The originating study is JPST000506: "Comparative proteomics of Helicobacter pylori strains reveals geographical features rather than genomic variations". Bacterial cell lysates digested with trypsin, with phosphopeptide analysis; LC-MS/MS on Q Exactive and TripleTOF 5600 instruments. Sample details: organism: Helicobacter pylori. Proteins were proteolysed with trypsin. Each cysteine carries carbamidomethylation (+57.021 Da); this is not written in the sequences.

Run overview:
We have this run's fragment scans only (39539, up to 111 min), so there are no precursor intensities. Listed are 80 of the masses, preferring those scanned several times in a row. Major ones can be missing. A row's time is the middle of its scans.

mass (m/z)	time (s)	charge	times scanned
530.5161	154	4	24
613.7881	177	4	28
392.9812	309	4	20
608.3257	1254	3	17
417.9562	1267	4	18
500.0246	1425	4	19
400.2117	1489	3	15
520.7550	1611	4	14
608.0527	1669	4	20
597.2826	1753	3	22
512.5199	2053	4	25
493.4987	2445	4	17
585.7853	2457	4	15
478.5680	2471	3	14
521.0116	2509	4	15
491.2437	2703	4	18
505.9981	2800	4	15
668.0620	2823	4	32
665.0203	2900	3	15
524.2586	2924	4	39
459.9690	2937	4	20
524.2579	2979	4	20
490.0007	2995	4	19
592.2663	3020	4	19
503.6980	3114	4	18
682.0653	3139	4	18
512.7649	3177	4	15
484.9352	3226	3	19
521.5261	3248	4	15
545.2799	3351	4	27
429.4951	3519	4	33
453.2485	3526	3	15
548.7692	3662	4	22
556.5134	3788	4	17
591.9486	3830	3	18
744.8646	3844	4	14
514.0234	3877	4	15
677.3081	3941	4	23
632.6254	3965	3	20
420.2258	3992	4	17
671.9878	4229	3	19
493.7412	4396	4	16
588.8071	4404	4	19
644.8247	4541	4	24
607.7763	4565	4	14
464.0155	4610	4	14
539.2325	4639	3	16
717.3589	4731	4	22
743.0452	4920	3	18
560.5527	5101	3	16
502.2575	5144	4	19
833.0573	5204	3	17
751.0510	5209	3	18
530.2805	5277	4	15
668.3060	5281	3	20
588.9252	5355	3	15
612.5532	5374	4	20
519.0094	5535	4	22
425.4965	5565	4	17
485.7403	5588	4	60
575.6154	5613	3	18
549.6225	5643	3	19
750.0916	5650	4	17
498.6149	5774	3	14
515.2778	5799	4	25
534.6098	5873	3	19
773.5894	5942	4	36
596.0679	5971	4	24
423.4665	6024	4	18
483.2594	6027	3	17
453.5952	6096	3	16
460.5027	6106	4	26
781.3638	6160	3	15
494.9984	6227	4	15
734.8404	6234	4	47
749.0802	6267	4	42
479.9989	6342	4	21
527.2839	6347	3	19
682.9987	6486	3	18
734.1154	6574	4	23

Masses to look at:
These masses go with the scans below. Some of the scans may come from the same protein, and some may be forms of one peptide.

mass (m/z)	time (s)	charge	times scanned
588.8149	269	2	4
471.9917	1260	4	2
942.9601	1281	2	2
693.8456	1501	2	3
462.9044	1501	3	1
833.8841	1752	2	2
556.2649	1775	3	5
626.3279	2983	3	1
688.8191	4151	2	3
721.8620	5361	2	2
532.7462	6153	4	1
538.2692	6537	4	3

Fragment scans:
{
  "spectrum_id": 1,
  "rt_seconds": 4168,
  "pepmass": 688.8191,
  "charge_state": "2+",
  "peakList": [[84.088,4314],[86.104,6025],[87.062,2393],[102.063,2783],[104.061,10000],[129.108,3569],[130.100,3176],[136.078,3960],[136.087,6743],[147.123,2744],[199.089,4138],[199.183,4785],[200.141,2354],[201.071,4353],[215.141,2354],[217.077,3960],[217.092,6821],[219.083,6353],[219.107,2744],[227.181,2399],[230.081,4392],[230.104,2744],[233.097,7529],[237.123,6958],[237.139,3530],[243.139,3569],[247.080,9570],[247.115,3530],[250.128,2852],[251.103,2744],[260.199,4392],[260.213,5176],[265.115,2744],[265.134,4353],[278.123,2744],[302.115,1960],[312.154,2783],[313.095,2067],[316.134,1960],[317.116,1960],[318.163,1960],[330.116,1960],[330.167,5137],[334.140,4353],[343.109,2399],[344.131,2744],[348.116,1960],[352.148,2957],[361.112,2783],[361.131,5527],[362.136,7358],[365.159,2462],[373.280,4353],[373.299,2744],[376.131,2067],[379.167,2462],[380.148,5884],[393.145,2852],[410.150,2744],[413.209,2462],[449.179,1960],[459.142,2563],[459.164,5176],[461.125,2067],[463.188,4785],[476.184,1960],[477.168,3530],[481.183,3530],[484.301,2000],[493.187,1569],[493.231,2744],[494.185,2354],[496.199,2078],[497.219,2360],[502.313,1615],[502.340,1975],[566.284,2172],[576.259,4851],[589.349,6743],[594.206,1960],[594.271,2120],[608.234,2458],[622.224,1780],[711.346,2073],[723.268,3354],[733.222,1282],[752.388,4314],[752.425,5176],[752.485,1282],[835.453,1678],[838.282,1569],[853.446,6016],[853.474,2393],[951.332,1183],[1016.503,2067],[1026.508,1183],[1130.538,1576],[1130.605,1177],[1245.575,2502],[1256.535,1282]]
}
Assigned peaks:
y2 +LK	260.199
y3 +L	373.280
y4 +E	502.313
y5 +S	589.349
y6 +Y	752.425
y7 +T	853.474
y8 +Y	1016.503
y9 +N	1130.605
y10 +D	1245.575
b2 +MD	247.080
b3 +N	361.112
y4-H2O	484.301
y7-H2O	835.453
b3-H2O	343.109
a2	219.083
imm(Y)	136.078
Assignment: MDNYTYSELLK
Estimated confidence: 0.99
Other possibilities: nothing close
From: Peptide chain release factor 2 (prfB, P55999)

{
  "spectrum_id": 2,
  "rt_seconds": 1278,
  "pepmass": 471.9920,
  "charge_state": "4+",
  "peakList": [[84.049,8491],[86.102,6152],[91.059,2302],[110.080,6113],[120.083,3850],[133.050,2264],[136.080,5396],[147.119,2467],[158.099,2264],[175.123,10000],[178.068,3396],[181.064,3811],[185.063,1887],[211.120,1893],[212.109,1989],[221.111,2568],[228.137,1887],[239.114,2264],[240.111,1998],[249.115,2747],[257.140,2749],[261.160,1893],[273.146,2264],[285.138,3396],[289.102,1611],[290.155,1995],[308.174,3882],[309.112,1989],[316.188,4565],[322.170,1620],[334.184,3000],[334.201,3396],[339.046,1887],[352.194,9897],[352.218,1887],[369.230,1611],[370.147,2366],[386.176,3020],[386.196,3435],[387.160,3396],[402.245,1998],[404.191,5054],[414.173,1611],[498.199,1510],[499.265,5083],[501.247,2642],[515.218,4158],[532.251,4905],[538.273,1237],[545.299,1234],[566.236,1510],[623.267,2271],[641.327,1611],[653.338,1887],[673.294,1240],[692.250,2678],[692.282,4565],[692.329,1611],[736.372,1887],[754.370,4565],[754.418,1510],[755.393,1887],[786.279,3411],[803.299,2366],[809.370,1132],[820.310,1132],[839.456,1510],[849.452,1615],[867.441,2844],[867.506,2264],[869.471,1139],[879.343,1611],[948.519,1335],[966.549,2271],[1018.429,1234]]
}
Assigned peaks:
y1 +R	175.123
y2 +D	290.155
y3 +N	404.191
y4 +Q	532.251
y5 +C	692.282
y6 +Q	820.310
b3 +ITH	352.194
b4 +F	499.265
b7 +PTG	754.370
b8 +I	867.441
b9 +V	966.549
y1-NH3	158.099
y3-H2O	386.176
y3-NH3	387.160
y4-NH3	515.218
y6-NH3	803.299
y8-NH3(2+)	501.247
b3-H2O	334.184
b7-H2O	736.372
b8-H2O	849.452
b9-H2O	948.519
imm(F)	120.083
Assignment: ITHFPTGIVVQCQNDR
Estimated confidence: 0.99
Other possibilities: nothing close
From: Peptide chain release factor 2 (prfB, P55999)

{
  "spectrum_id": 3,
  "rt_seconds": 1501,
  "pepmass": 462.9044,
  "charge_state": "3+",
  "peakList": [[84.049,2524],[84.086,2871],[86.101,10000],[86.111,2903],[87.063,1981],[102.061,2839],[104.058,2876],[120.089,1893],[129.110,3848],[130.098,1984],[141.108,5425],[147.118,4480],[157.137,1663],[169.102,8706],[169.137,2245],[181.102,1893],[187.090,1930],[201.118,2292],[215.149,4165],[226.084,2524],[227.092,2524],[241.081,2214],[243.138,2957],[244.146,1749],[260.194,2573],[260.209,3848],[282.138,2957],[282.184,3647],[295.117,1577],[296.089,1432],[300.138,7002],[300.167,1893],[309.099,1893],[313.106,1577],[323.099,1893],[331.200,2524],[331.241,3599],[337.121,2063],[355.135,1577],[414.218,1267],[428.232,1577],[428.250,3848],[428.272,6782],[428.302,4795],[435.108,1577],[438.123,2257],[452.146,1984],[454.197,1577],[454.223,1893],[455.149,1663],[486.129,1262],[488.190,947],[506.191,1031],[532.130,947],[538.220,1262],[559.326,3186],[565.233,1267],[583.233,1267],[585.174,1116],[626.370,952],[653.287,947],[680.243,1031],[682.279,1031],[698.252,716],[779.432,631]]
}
Assigned peaks:
y1 +K	147.118
y2 +I	260.194
y3 +A	331.241
y4 +P	428.272
y5 +M	559.326
b2 +IE	243.138
b5-NH3	583.233
b6-NH3	698.252
Assignment: IEENNDLMPAIK
Estimated confidence: 0.99
Other possibilities: nothing close
From: Endoribonuclease VapD (ECC12_05445, A0A086RPJ5)

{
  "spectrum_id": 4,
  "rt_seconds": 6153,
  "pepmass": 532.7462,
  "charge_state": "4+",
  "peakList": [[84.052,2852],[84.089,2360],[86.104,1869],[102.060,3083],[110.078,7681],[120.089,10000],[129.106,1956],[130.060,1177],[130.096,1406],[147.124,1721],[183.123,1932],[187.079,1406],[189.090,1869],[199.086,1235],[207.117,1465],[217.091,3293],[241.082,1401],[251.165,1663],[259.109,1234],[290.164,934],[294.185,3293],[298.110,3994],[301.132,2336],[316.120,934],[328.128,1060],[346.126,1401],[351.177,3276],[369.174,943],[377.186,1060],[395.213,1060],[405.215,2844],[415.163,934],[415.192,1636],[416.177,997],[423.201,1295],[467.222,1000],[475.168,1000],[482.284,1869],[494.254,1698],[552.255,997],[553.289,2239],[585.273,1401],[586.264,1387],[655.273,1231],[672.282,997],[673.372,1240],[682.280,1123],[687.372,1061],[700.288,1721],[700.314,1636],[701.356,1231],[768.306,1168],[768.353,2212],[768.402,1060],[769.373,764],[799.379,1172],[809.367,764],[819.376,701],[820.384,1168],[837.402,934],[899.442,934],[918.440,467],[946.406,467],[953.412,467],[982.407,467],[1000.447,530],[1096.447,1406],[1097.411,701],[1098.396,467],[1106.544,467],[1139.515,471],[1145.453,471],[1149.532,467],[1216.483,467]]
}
Assigned peaks:
y2 +FK	294.185
y4 +EE	552.255
y6 +SE	768.353
b2 +EG	187.079
b3 +E	316.120
b4 +V	415.192
b7 +DGL	700.314
b8 +H	837.402
b9 +Y	1000.447
y1-H2O	129.106
y3-H2O	405.215
b3-H2O	298.110
b8-H2O	819.376
b9-H2O	982.407
b10-H2O	1096.447
b12-NH3(2+)	672.282
a1	102.060
internal-SEE	346.126
internal-DGLH	423.201
internal-SEEE	475.168
Assignment: EGEVDGLHYNFVSEEEFK
Estimated confidence: 0.99
Other possibilities: nothing close
From: Guanylate kinase (gmk, P56103)

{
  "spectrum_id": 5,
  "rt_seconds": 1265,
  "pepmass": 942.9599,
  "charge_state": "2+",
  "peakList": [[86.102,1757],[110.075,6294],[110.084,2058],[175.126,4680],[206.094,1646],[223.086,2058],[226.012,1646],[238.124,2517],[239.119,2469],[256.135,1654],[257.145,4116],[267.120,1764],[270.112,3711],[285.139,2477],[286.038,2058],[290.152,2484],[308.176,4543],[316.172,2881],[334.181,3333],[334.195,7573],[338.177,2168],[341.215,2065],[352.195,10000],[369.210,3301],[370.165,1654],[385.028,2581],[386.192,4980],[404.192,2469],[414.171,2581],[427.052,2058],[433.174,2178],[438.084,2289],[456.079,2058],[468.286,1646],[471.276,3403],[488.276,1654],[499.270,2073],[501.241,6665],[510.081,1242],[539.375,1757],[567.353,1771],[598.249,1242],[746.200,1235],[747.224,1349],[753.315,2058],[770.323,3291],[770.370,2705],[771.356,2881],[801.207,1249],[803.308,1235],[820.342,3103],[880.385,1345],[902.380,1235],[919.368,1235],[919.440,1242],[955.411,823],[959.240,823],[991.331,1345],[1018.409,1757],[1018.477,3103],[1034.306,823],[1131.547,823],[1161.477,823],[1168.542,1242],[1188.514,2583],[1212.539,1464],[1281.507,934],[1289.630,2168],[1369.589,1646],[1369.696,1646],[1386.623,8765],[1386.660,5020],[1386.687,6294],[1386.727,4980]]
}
Same neutral mass as scan 2, in a different charge state and at about the same time. Shared peaks include that scan's b3, b4, y2 and y3.
Assigned peaks:
y2 +DR	290.152
y3 +N	404.192
y6 +QCQ	820.342
y8 +VV	1018.477
y9 +I	1131.547
y11 +TG	1289.630
y12 +P	1386.687
b3 +ITH	352.195
b4 +F	499.270
y6-NH3	803.308
y7-NH3	902.380
b3-H2O	334.195
a4	471.276
internal-PTG-H2O	238.124
internal-PTG	256.135
internal-PTGI	369.210
internal-PTGIV	468.286
internal-PTGIVV	567.353
imm(H)	110.075
Assignment: ITHFPTGIVVQCQNDR
Estimated confidence: 0.99
Other possibilities: nothing close
From: Peptide chain release factor 2 (prfB, P55999)

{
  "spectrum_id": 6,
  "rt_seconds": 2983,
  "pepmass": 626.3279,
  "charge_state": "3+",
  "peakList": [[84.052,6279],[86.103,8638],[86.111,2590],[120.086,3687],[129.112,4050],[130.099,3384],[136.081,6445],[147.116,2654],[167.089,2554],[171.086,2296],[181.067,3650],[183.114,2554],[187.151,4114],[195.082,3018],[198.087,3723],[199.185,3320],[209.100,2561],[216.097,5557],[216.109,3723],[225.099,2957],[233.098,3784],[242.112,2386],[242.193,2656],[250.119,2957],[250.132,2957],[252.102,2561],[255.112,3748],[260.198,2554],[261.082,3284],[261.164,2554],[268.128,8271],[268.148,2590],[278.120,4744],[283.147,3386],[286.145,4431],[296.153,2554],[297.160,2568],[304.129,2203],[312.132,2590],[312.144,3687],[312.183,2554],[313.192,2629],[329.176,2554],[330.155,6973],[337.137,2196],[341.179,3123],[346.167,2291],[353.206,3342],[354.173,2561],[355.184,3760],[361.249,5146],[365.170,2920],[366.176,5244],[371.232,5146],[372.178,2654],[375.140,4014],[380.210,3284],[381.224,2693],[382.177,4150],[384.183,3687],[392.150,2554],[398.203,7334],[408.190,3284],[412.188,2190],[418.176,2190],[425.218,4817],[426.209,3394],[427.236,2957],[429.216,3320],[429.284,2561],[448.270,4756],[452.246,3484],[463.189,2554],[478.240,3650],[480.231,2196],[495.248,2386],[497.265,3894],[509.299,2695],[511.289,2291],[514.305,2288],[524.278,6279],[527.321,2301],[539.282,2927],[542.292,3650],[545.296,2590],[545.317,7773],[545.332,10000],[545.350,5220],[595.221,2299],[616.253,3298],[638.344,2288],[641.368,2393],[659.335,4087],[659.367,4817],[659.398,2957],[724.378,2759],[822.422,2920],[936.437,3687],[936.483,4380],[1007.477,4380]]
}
Assigned peaks:
y1 +K	147.116
y2 +I	260.198
y3 +T	361.249
y4 +S	448.270
y5 +P	545.332
y6 +N	659.367
y7 +Y	822.422
y8 +N	936.483
y9 +A	1007.477
b5	429.216
b6 +L	542.292
y5-H2O	527.321
y6-H2O	641.368
y9-H2O(2+)	495.248
y12-H2O(2+)	659.335
b5-NH3	412.188
b6-H2O	524.278
b7-NH3	638.344
b8-H2O	724.378
a6	514.305
internal-PST-H2O	268.128
internal-PST	286.145
internal-ANYN	463.189
Assignment: VGGNTLLSQANYNPSTIK
Estimated confidence: 0.99
Other possibilities: nothing close
From: Outer membrane beta-barrel protein (RGC53_02885, A0AAW8XEM5)

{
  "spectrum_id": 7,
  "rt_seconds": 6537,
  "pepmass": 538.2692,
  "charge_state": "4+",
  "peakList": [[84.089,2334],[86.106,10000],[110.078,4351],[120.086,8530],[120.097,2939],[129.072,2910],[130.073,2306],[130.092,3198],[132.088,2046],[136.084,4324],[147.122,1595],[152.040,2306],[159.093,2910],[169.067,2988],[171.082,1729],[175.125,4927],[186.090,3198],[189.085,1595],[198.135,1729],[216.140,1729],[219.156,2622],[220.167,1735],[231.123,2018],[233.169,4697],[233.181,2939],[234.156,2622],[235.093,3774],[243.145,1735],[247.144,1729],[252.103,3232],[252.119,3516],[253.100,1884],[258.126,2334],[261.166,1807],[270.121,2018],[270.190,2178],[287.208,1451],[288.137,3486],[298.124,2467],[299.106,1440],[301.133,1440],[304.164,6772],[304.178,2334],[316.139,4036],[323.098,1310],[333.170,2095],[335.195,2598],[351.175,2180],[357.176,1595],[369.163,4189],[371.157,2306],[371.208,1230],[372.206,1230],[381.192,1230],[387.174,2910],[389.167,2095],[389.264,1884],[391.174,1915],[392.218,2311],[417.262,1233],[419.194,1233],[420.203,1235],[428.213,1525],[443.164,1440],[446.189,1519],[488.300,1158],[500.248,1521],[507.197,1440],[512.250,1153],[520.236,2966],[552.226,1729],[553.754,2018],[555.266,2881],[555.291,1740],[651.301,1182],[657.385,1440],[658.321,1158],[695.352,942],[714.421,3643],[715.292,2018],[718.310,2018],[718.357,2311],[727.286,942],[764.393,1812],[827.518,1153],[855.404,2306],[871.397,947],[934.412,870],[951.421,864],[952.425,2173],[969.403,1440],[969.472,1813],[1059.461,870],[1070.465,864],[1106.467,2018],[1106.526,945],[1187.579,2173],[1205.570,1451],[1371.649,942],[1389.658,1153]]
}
Assigned peaks:
y3 +TSK	335.195
y4 +G	392.218
y5 +Y	555.266
y6 +Y	718.357
y7 +H	855.404
y7(2+)	428.213
y8 +N	969.472
y9 +H	1106.526
y9(2+)	553.754
y10 +V	1205.570
y12 +AI	1389.658
y12(2+)	695.352
b2 +GQ	186.090
b3 +F	333.170
y2-H2O	216.140
y3-H2O(2+)	159.093
y6-NH3(2+)	351.175
y7-H2O(2+)	419.194
y8-H2O	951.421
y8-NH3	952.425
y10-H2O	1187.579
y11-NH3(2+)	651.301
y12-H2O	1371.649
b2-NH3	169.067
b3-NH3	316.139
b14-NH3(2+)	871.397
internal-EWA-H2O	369.163
internal-WAI	371.208
internal-EWA	387.174
internal-HNH	389.167
internal-LEWA	500.248
Assignment: GQFLEWAIVHNHYYGTSK
Estimated confidence: 0.99
Other possibilities: nothing close
From: Guanylate kinase (gmk, P56103)

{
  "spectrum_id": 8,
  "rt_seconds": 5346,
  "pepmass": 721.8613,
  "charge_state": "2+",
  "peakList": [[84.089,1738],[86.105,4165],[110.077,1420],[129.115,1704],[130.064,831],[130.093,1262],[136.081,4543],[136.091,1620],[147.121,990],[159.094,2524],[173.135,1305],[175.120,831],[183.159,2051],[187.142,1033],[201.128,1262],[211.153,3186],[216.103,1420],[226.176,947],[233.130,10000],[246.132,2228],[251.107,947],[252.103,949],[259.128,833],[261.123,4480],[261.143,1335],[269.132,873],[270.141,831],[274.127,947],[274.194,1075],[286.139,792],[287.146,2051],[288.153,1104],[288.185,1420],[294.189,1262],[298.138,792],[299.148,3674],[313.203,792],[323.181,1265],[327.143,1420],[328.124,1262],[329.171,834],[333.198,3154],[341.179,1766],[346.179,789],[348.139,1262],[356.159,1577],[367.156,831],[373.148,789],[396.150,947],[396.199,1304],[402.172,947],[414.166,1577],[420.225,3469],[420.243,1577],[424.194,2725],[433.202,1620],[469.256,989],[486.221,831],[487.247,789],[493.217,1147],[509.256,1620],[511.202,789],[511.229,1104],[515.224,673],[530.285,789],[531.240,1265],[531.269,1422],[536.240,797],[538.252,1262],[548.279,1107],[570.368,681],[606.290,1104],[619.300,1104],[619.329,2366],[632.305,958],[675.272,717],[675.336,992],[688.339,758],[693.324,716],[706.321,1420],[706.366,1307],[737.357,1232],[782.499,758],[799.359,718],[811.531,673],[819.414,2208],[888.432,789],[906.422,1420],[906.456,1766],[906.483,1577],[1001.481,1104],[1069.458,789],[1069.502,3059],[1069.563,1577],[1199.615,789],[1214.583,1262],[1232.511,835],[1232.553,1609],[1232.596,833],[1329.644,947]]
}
Assigned peaks:
y2 +WK	333.198
y3 +S	420.225
y4 +Q	548.279
y5 +A	619.329
y6 +S	706.366
y7 +L	819.414
y8 +S	906.456
y9 +Y	1069.502
y10 +Y	1232.596
y11 +P	1329.644
y4-H2O	530.285
y4-NH3	531.269
y6-H2O	688.339
y8-H2O	888.432
y10-H2O	1214.583
b5-H2O	606.290
imm(W)	159.094
Assignment: IPYYSLSAQSWK
Estimated confidence: 0.99
Other possibilities: nothing close
From: Outer membrane beta-barrel protein (RGC53_02885, A0AAW8XEM5)

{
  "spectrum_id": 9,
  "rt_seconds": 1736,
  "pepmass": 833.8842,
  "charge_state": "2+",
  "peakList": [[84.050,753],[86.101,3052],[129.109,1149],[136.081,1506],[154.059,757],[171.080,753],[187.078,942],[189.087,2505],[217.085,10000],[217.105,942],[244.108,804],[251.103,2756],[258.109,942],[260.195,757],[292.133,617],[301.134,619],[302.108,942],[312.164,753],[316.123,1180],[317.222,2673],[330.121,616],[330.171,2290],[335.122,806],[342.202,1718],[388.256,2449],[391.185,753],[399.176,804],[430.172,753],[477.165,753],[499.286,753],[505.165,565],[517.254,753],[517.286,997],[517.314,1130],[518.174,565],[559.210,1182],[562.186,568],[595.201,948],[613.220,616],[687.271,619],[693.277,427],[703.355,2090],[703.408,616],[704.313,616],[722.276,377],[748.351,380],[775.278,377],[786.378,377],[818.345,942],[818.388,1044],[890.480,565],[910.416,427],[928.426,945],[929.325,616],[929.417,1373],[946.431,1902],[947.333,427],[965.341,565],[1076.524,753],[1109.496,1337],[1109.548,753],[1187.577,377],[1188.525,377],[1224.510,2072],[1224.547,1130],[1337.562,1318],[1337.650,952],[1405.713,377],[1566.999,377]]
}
Assigned peaks:
y2 +IK	260.195
y3 +G	317.222
y4 +A	388.256
y5 +E	517.286
y7 +GE	703.355
y8 +D	818.388
y9 +Q	946.431
y10 +Y	1109.496
y11 +D	1224.547
y12 +L	1337.650
b2 +SE	217.085
b3 +I	330.171
y5-H2O	499.286
y9-H2O	928.426
y9-NH3	929.417
b3-H2O	312.164
a2	189.087
internal-EAG	258.109
internal-YQ	292.133
internal-ILD	342.202
Assignment: SEILDYQDGEEAGIK
Estimated confidence: 0.99
Other possibilities: nothing close
From: Peptide chain release factor 2 (prfB, P55999)

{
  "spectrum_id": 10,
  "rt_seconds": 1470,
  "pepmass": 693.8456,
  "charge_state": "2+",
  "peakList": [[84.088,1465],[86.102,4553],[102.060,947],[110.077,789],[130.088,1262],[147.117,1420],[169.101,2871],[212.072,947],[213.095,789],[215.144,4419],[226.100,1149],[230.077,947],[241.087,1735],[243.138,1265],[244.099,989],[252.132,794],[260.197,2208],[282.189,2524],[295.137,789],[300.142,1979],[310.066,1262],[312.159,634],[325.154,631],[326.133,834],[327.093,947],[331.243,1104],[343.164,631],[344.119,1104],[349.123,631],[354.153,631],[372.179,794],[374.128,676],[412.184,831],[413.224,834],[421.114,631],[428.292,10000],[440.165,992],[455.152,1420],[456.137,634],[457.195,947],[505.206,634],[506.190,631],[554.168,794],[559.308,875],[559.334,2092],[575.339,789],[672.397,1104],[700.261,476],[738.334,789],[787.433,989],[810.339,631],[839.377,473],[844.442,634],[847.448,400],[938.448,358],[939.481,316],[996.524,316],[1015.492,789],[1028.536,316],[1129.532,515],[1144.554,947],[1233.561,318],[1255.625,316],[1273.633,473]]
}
Same neutral mass as scan 3, in a different charge state. The peaks in common include scan 3's b2, y1, y2, y3 and y5.
Assigned peaks:
y1 +K	147.117
y2 +I	260.197
y3 +A	331.243
y4 +P	428.292
y5 +M	559.334
y6 +L	672.397
y7 +D	787.433
y9 +NN	1015.492
y10 +E	1144.554
y11 +E	1273.633
b2 +IE	243.138
b3 +E	372.179
y1-NH3	130.088
y11-H2O	1255.625
b3-H2O	354.153
b7-H2O	810.339
a2	215.144
internal-PA	169.101
internal-ND	230.077
internal-EN	244.099
internal-PAI	282.189
internal-MPA	300.142
internal-NDL	343.164
internal-NND	344.119
internal-LMPA	413.224
Assignment: IEENNDLMPAIK
Estimated confidence: 0.99
Other possibilities: nothing close
From: Endoribonuclease VapD (ECC12_05445, A0A086RPJ5)

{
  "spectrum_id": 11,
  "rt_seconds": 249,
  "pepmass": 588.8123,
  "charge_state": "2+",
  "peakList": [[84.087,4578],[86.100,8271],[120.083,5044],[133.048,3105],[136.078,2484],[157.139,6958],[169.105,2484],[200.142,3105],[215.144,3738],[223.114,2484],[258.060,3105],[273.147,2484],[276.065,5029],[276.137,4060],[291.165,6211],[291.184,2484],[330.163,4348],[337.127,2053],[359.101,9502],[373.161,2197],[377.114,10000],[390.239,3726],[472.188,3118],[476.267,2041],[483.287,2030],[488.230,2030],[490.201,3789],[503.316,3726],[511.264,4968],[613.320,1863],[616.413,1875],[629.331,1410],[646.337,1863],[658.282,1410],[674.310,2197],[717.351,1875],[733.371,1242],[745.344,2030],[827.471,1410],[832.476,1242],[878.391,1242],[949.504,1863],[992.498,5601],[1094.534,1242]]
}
Assigned peaks:
y3 +SGK	291.165
y4 +V	390.239
y5 +I	503.316
y6 +L	616.413
y8 +DT	832.476
y9 +C	992.498
b6	674.310
y3-H2O	273.147
y9-NH3(2+)	488.230
a2	157.139
internal-DTL	330.163
internal-CDT-H2O	359.101
internal-CDT	377.114
internal-ICDT	490.201
Assignment: AICDTLIVSGK
Estimated confidence: 0.99
Other possibilities: nothing close
From: Bifunctional diaminohydroxyphosphoribosylaminopyrimidine deaminase/5-amino-6-(5-phosphoribosylamino)uracil reductase (HG562_07470, A0AAE7P6B4)

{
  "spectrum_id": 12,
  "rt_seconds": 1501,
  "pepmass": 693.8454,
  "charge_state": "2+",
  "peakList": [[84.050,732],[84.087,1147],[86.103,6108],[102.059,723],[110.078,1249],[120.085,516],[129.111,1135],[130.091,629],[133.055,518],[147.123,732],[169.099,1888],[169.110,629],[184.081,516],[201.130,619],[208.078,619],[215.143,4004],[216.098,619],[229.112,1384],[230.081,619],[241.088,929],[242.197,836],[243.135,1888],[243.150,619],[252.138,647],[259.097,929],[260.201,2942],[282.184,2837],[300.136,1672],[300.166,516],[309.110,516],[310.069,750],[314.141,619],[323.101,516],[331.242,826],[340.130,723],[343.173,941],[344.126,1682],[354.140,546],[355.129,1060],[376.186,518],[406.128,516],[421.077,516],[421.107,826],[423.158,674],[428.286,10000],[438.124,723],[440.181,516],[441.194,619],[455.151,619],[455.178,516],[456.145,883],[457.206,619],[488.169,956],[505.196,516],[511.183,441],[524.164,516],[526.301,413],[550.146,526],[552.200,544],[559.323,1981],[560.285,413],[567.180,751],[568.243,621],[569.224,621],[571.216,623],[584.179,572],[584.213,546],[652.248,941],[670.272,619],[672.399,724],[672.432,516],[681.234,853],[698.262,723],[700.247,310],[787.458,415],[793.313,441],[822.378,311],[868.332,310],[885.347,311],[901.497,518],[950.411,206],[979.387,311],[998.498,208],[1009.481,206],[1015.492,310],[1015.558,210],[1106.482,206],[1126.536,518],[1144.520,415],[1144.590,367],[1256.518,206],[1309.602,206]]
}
The same precursor as scan 10. Recurring here: that scan's b2, y2, y3, y4, y5, y6 and y9.
Assigned peaks:
y2 +IK	260.201
y3 +A	331.242
y4 +P	428.286
y5 +M	559.323
y6 +L	672.399
y7 +D	787.458
y8 +N	901.497
y9 +N	1015.492
y10 +E	1144.590
b2 +IE	243.135
y1-NH3	130.091
y9-NH3	998.498
y10-H2O	1126.536
b6-NH3	698.262
a2	215.143
internal-PAI	282.184
internal-MPA	300.136
internal-NND	344.126
internal-NNDL	457.206
imm(E)	102.059
Assignment: IEENNDLMPAIK
Estimated confidence: 0.99
Other possibilities: nothing close
From: Endoribonuclease VapD (ECC12_05445, A0A086RPJ5)

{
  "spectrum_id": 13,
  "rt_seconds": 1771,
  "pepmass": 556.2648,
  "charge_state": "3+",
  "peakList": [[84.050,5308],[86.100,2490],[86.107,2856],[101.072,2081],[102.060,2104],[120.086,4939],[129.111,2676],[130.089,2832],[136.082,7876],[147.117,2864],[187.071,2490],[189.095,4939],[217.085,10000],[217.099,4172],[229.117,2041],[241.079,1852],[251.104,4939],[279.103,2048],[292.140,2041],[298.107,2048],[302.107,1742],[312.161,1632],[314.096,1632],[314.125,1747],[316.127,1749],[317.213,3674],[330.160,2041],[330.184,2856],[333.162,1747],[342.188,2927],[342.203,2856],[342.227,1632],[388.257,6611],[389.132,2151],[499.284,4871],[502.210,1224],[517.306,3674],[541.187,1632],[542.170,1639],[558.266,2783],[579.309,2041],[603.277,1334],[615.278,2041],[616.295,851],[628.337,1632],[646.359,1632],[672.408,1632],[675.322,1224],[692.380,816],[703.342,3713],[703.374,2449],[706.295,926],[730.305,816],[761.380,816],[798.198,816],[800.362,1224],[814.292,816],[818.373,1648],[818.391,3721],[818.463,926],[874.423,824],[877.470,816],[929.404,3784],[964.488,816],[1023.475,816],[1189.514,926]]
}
Same neutral mass as scan 9, in a different charge state. Shared peaks include that scan's b2, y3, y4 and y8.
Assigned peaks:
y1 +K	147.117
y3 +GI	317.213
y4 +A	388.257
y5 +E	517.306
y6 +E	646.359
y7 +G	703.374
y8 +D	818.391
b2 +SE	217.085
b3 +I	330.160
b5 +LD	558.266
y1-NH3	130.089
y5-H2O	499.284
y6-H2O	628.337
y8-H2O	800.362
y9-NH3	929.404
b3-H2O	312.161
b6-H2O	703.342
a2	189.095
internal-ILD	342.203
imm(L/I)	86.100
imm(Q)	101.072
Assignment: SEILDYQDGEEAGIK
Estimated confidence: 0.99
Other possibilities: nothing close
From: Peptide chain release factor 2 (prfB, P55999)

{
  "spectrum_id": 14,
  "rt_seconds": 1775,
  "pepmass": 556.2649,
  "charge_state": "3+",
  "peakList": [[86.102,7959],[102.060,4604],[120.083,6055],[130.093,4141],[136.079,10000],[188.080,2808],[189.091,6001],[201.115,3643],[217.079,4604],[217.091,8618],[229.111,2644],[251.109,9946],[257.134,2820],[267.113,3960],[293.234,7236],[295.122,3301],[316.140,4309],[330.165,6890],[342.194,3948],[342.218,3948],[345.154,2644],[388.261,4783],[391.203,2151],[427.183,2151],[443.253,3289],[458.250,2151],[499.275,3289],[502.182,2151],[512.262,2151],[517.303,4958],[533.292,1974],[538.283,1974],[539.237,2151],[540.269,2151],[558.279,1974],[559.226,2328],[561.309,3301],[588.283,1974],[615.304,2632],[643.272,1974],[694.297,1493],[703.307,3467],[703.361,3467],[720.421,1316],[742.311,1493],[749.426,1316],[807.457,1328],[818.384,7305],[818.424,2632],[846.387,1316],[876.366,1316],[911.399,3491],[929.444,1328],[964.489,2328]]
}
Same precursor as scan 13 and at about the same time. Recurring here: scan 13's b2, b3, b5, y4, y5, y7 and y8.
Assigned peaks:
y4	388.261
y5 +E	517.303
y7 +GE	703.361
y8 +D	818.384
b2 +SE	217.079
b3 +I	330.165
b4 +L	443.253
b5 +D	558.279
y5-H2O	499.275
y9-NH3	929.444
b5-H2O	540.269
b6-H2O	703.307
a2	189.091
Assignment: SEILDYQDGEEAGIK
Estimated confidence: 0.99
Other possibilities: nothing close
From: Peptide chain release factor 2 (prfB, P55999)

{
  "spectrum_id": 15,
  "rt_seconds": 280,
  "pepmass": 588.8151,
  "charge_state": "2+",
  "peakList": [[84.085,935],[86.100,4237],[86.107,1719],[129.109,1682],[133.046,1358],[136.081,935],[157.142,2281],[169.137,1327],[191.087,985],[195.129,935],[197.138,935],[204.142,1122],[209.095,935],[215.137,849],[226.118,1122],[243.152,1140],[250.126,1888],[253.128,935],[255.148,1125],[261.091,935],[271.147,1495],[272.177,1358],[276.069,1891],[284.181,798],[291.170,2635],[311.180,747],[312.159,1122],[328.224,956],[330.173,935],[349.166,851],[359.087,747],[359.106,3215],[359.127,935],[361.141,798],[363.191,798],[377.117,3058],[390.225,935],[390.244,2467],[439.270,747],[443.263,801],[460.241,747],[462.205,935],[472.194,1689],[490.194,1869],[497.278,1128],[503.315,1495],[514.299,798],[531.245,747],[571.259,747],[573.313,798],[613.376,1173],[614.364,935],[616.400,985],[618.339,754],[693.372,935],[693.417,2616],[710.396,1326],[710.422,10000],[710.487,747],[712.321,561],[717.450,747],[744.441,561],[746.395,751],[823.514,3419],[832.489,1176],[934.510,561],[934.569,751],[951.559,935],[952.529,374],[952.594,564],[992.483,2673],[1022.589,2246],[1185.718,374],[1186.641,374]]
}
Same precursor as scan 11. The peaks in common include scan 11's y3, y4, y5, y6, y8 and y9.
Assigned peaks:
y2 +GK	204.142
y3 +S	291.170
y4 +V	390.244
y5 +I	503.315
y6 +L	616.400
y7 +T	717.450
y8 +D	832.489
y9 +C	992.483
y5-H2O(2+)	243.152
imm(C(cam))	133.046
Assignment: AICDTLIVSGK
Estimated confidence: 0.90
Other possibilities: nothing close
From: Bifunctional diaminohydroxyphosphoribosylaminopyrimidine deaminase/5-amino-6-(5-phosphoribosylamino)uracil reductase (HG562_07470, A0AAE7P6B4)

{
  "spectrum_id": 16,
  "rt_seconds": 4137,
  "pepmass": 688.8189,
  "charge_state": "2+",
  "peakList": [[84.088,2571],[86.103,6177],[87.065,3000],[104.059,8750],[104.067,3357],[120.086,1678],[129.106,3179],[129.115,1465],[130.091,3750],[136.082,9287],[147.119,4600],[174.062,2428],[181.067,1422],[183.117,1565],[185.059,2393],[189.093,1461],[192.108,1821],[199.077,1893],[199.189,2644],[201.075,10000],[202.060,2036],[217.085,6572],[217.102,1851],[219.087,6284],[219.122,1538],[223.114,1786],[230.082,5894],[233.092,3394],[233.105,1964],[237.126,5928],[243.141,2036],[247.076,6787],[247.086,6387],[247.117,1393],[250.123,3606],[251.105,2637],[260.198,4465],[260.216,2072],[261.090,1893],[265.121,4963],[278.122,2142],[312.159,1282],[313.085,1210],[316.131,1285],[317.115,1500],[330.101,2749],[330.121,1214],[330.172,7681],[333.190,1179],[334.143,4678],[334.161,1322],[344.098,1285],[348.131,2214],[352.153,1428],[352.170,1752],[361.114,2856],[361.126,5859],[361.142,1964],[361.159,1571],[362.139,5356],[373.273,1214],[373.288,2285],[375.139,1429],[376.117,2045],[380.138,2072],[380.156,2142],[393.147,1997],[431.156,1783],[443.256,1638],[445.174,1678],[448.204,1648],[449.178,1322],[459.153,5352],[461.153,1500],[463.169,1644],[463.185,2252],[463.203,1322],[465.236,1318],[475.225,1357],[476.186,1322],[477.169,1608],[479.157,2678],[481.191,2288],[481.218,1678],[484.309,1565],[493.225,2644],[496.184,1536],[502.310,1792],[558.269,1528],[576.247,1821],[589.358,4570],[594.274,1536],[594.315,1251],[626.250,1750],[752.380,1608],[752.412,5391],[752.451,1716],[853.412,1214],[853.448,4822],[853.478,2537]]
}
The same precursor as scan 1. Recurring here: that scan's b2, b3, y2, y3, y4, y5, y6 and y7.
Assigned peaks:
y2 +LK	260.198
y3 +L	373.288
y4 +E	502.310
y5 +S	589.358
y6 +Y	752.412
y7 +T	853.478
b2 +MD	247.076
b3 +N	361.114
y1-H2O	129.106
y1-NH3	130.091
y4-H2O	484.309
b3-NH3	344.098
a2	219.087
Assignment: MDNYTYSELLK
Estimated confidence: 0.99
Other possibilities: nothing close
From: Peptide chain release factor 2 (prfB, P55999)

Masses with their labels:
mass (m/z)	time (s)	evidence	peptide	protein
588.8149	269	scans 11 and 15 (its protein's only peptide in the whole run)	AICDTLIVSGK	Bifunctional diaminohydroxyphosphoribosylaminopyrimidine deaminase/5-amino-6-(5-phosphoribosylamino)uracil reductase (A0AAE7P6B4) (rests on one peptide)
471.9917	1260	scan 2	ITHFPTGIVVQCQNDR	prfB
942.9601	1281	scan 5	ITHFPTGIVVQCQNDR	prfB
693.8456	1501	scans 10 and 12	IEENNDLMPAIK	Endoribonuclease VapD (A0A086RPJ5)
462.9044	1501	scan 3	IEENNDLMPAIK	Endoribonuclease VapD (A0A086RPJ5)
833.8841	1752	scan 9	SEILDYQDGEEAGIK	prfB
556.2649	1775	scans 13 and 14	SEILDYQDGEEAGIK	prfB
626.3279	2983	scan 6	VGGNTLLSQANYNPSTIK	Outer membrane beta-barrel protein (A0AAW8XEM5)
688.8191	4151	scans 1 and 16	MDNYTYSELLK	prfB
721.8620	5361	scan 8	IPYYSLSAQSWK	Outer membrane beta-barrel protein (A0AAW8XEM5)
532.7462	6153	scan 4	EGEVDGLHYNFVSEEEFK	gmk
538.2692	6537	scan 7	GQFLEWAIVHNHYYGTSK	gmk

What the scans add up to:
- Scans 1, 2, 5, 9, 13, 14 and 16: 3 peptides of Peptide chain release factor 2 (prfB, P55999). These scans cover residues 1-11, 162-176 and 262-277 of its 363 residues.
- Scans 4 and 7: 2 peptides of Guanylate kinase (gmk, P56103). These scans cover residues 45-62 and 68-85 of its 206 residues.
- Scans 6 and 8: 2 peptides of Outer membrane beta-barrel protein (RGC53_02885, A0AAW8XEM5). These scans cover residues 123-140 and 261-272 of its 305 residues.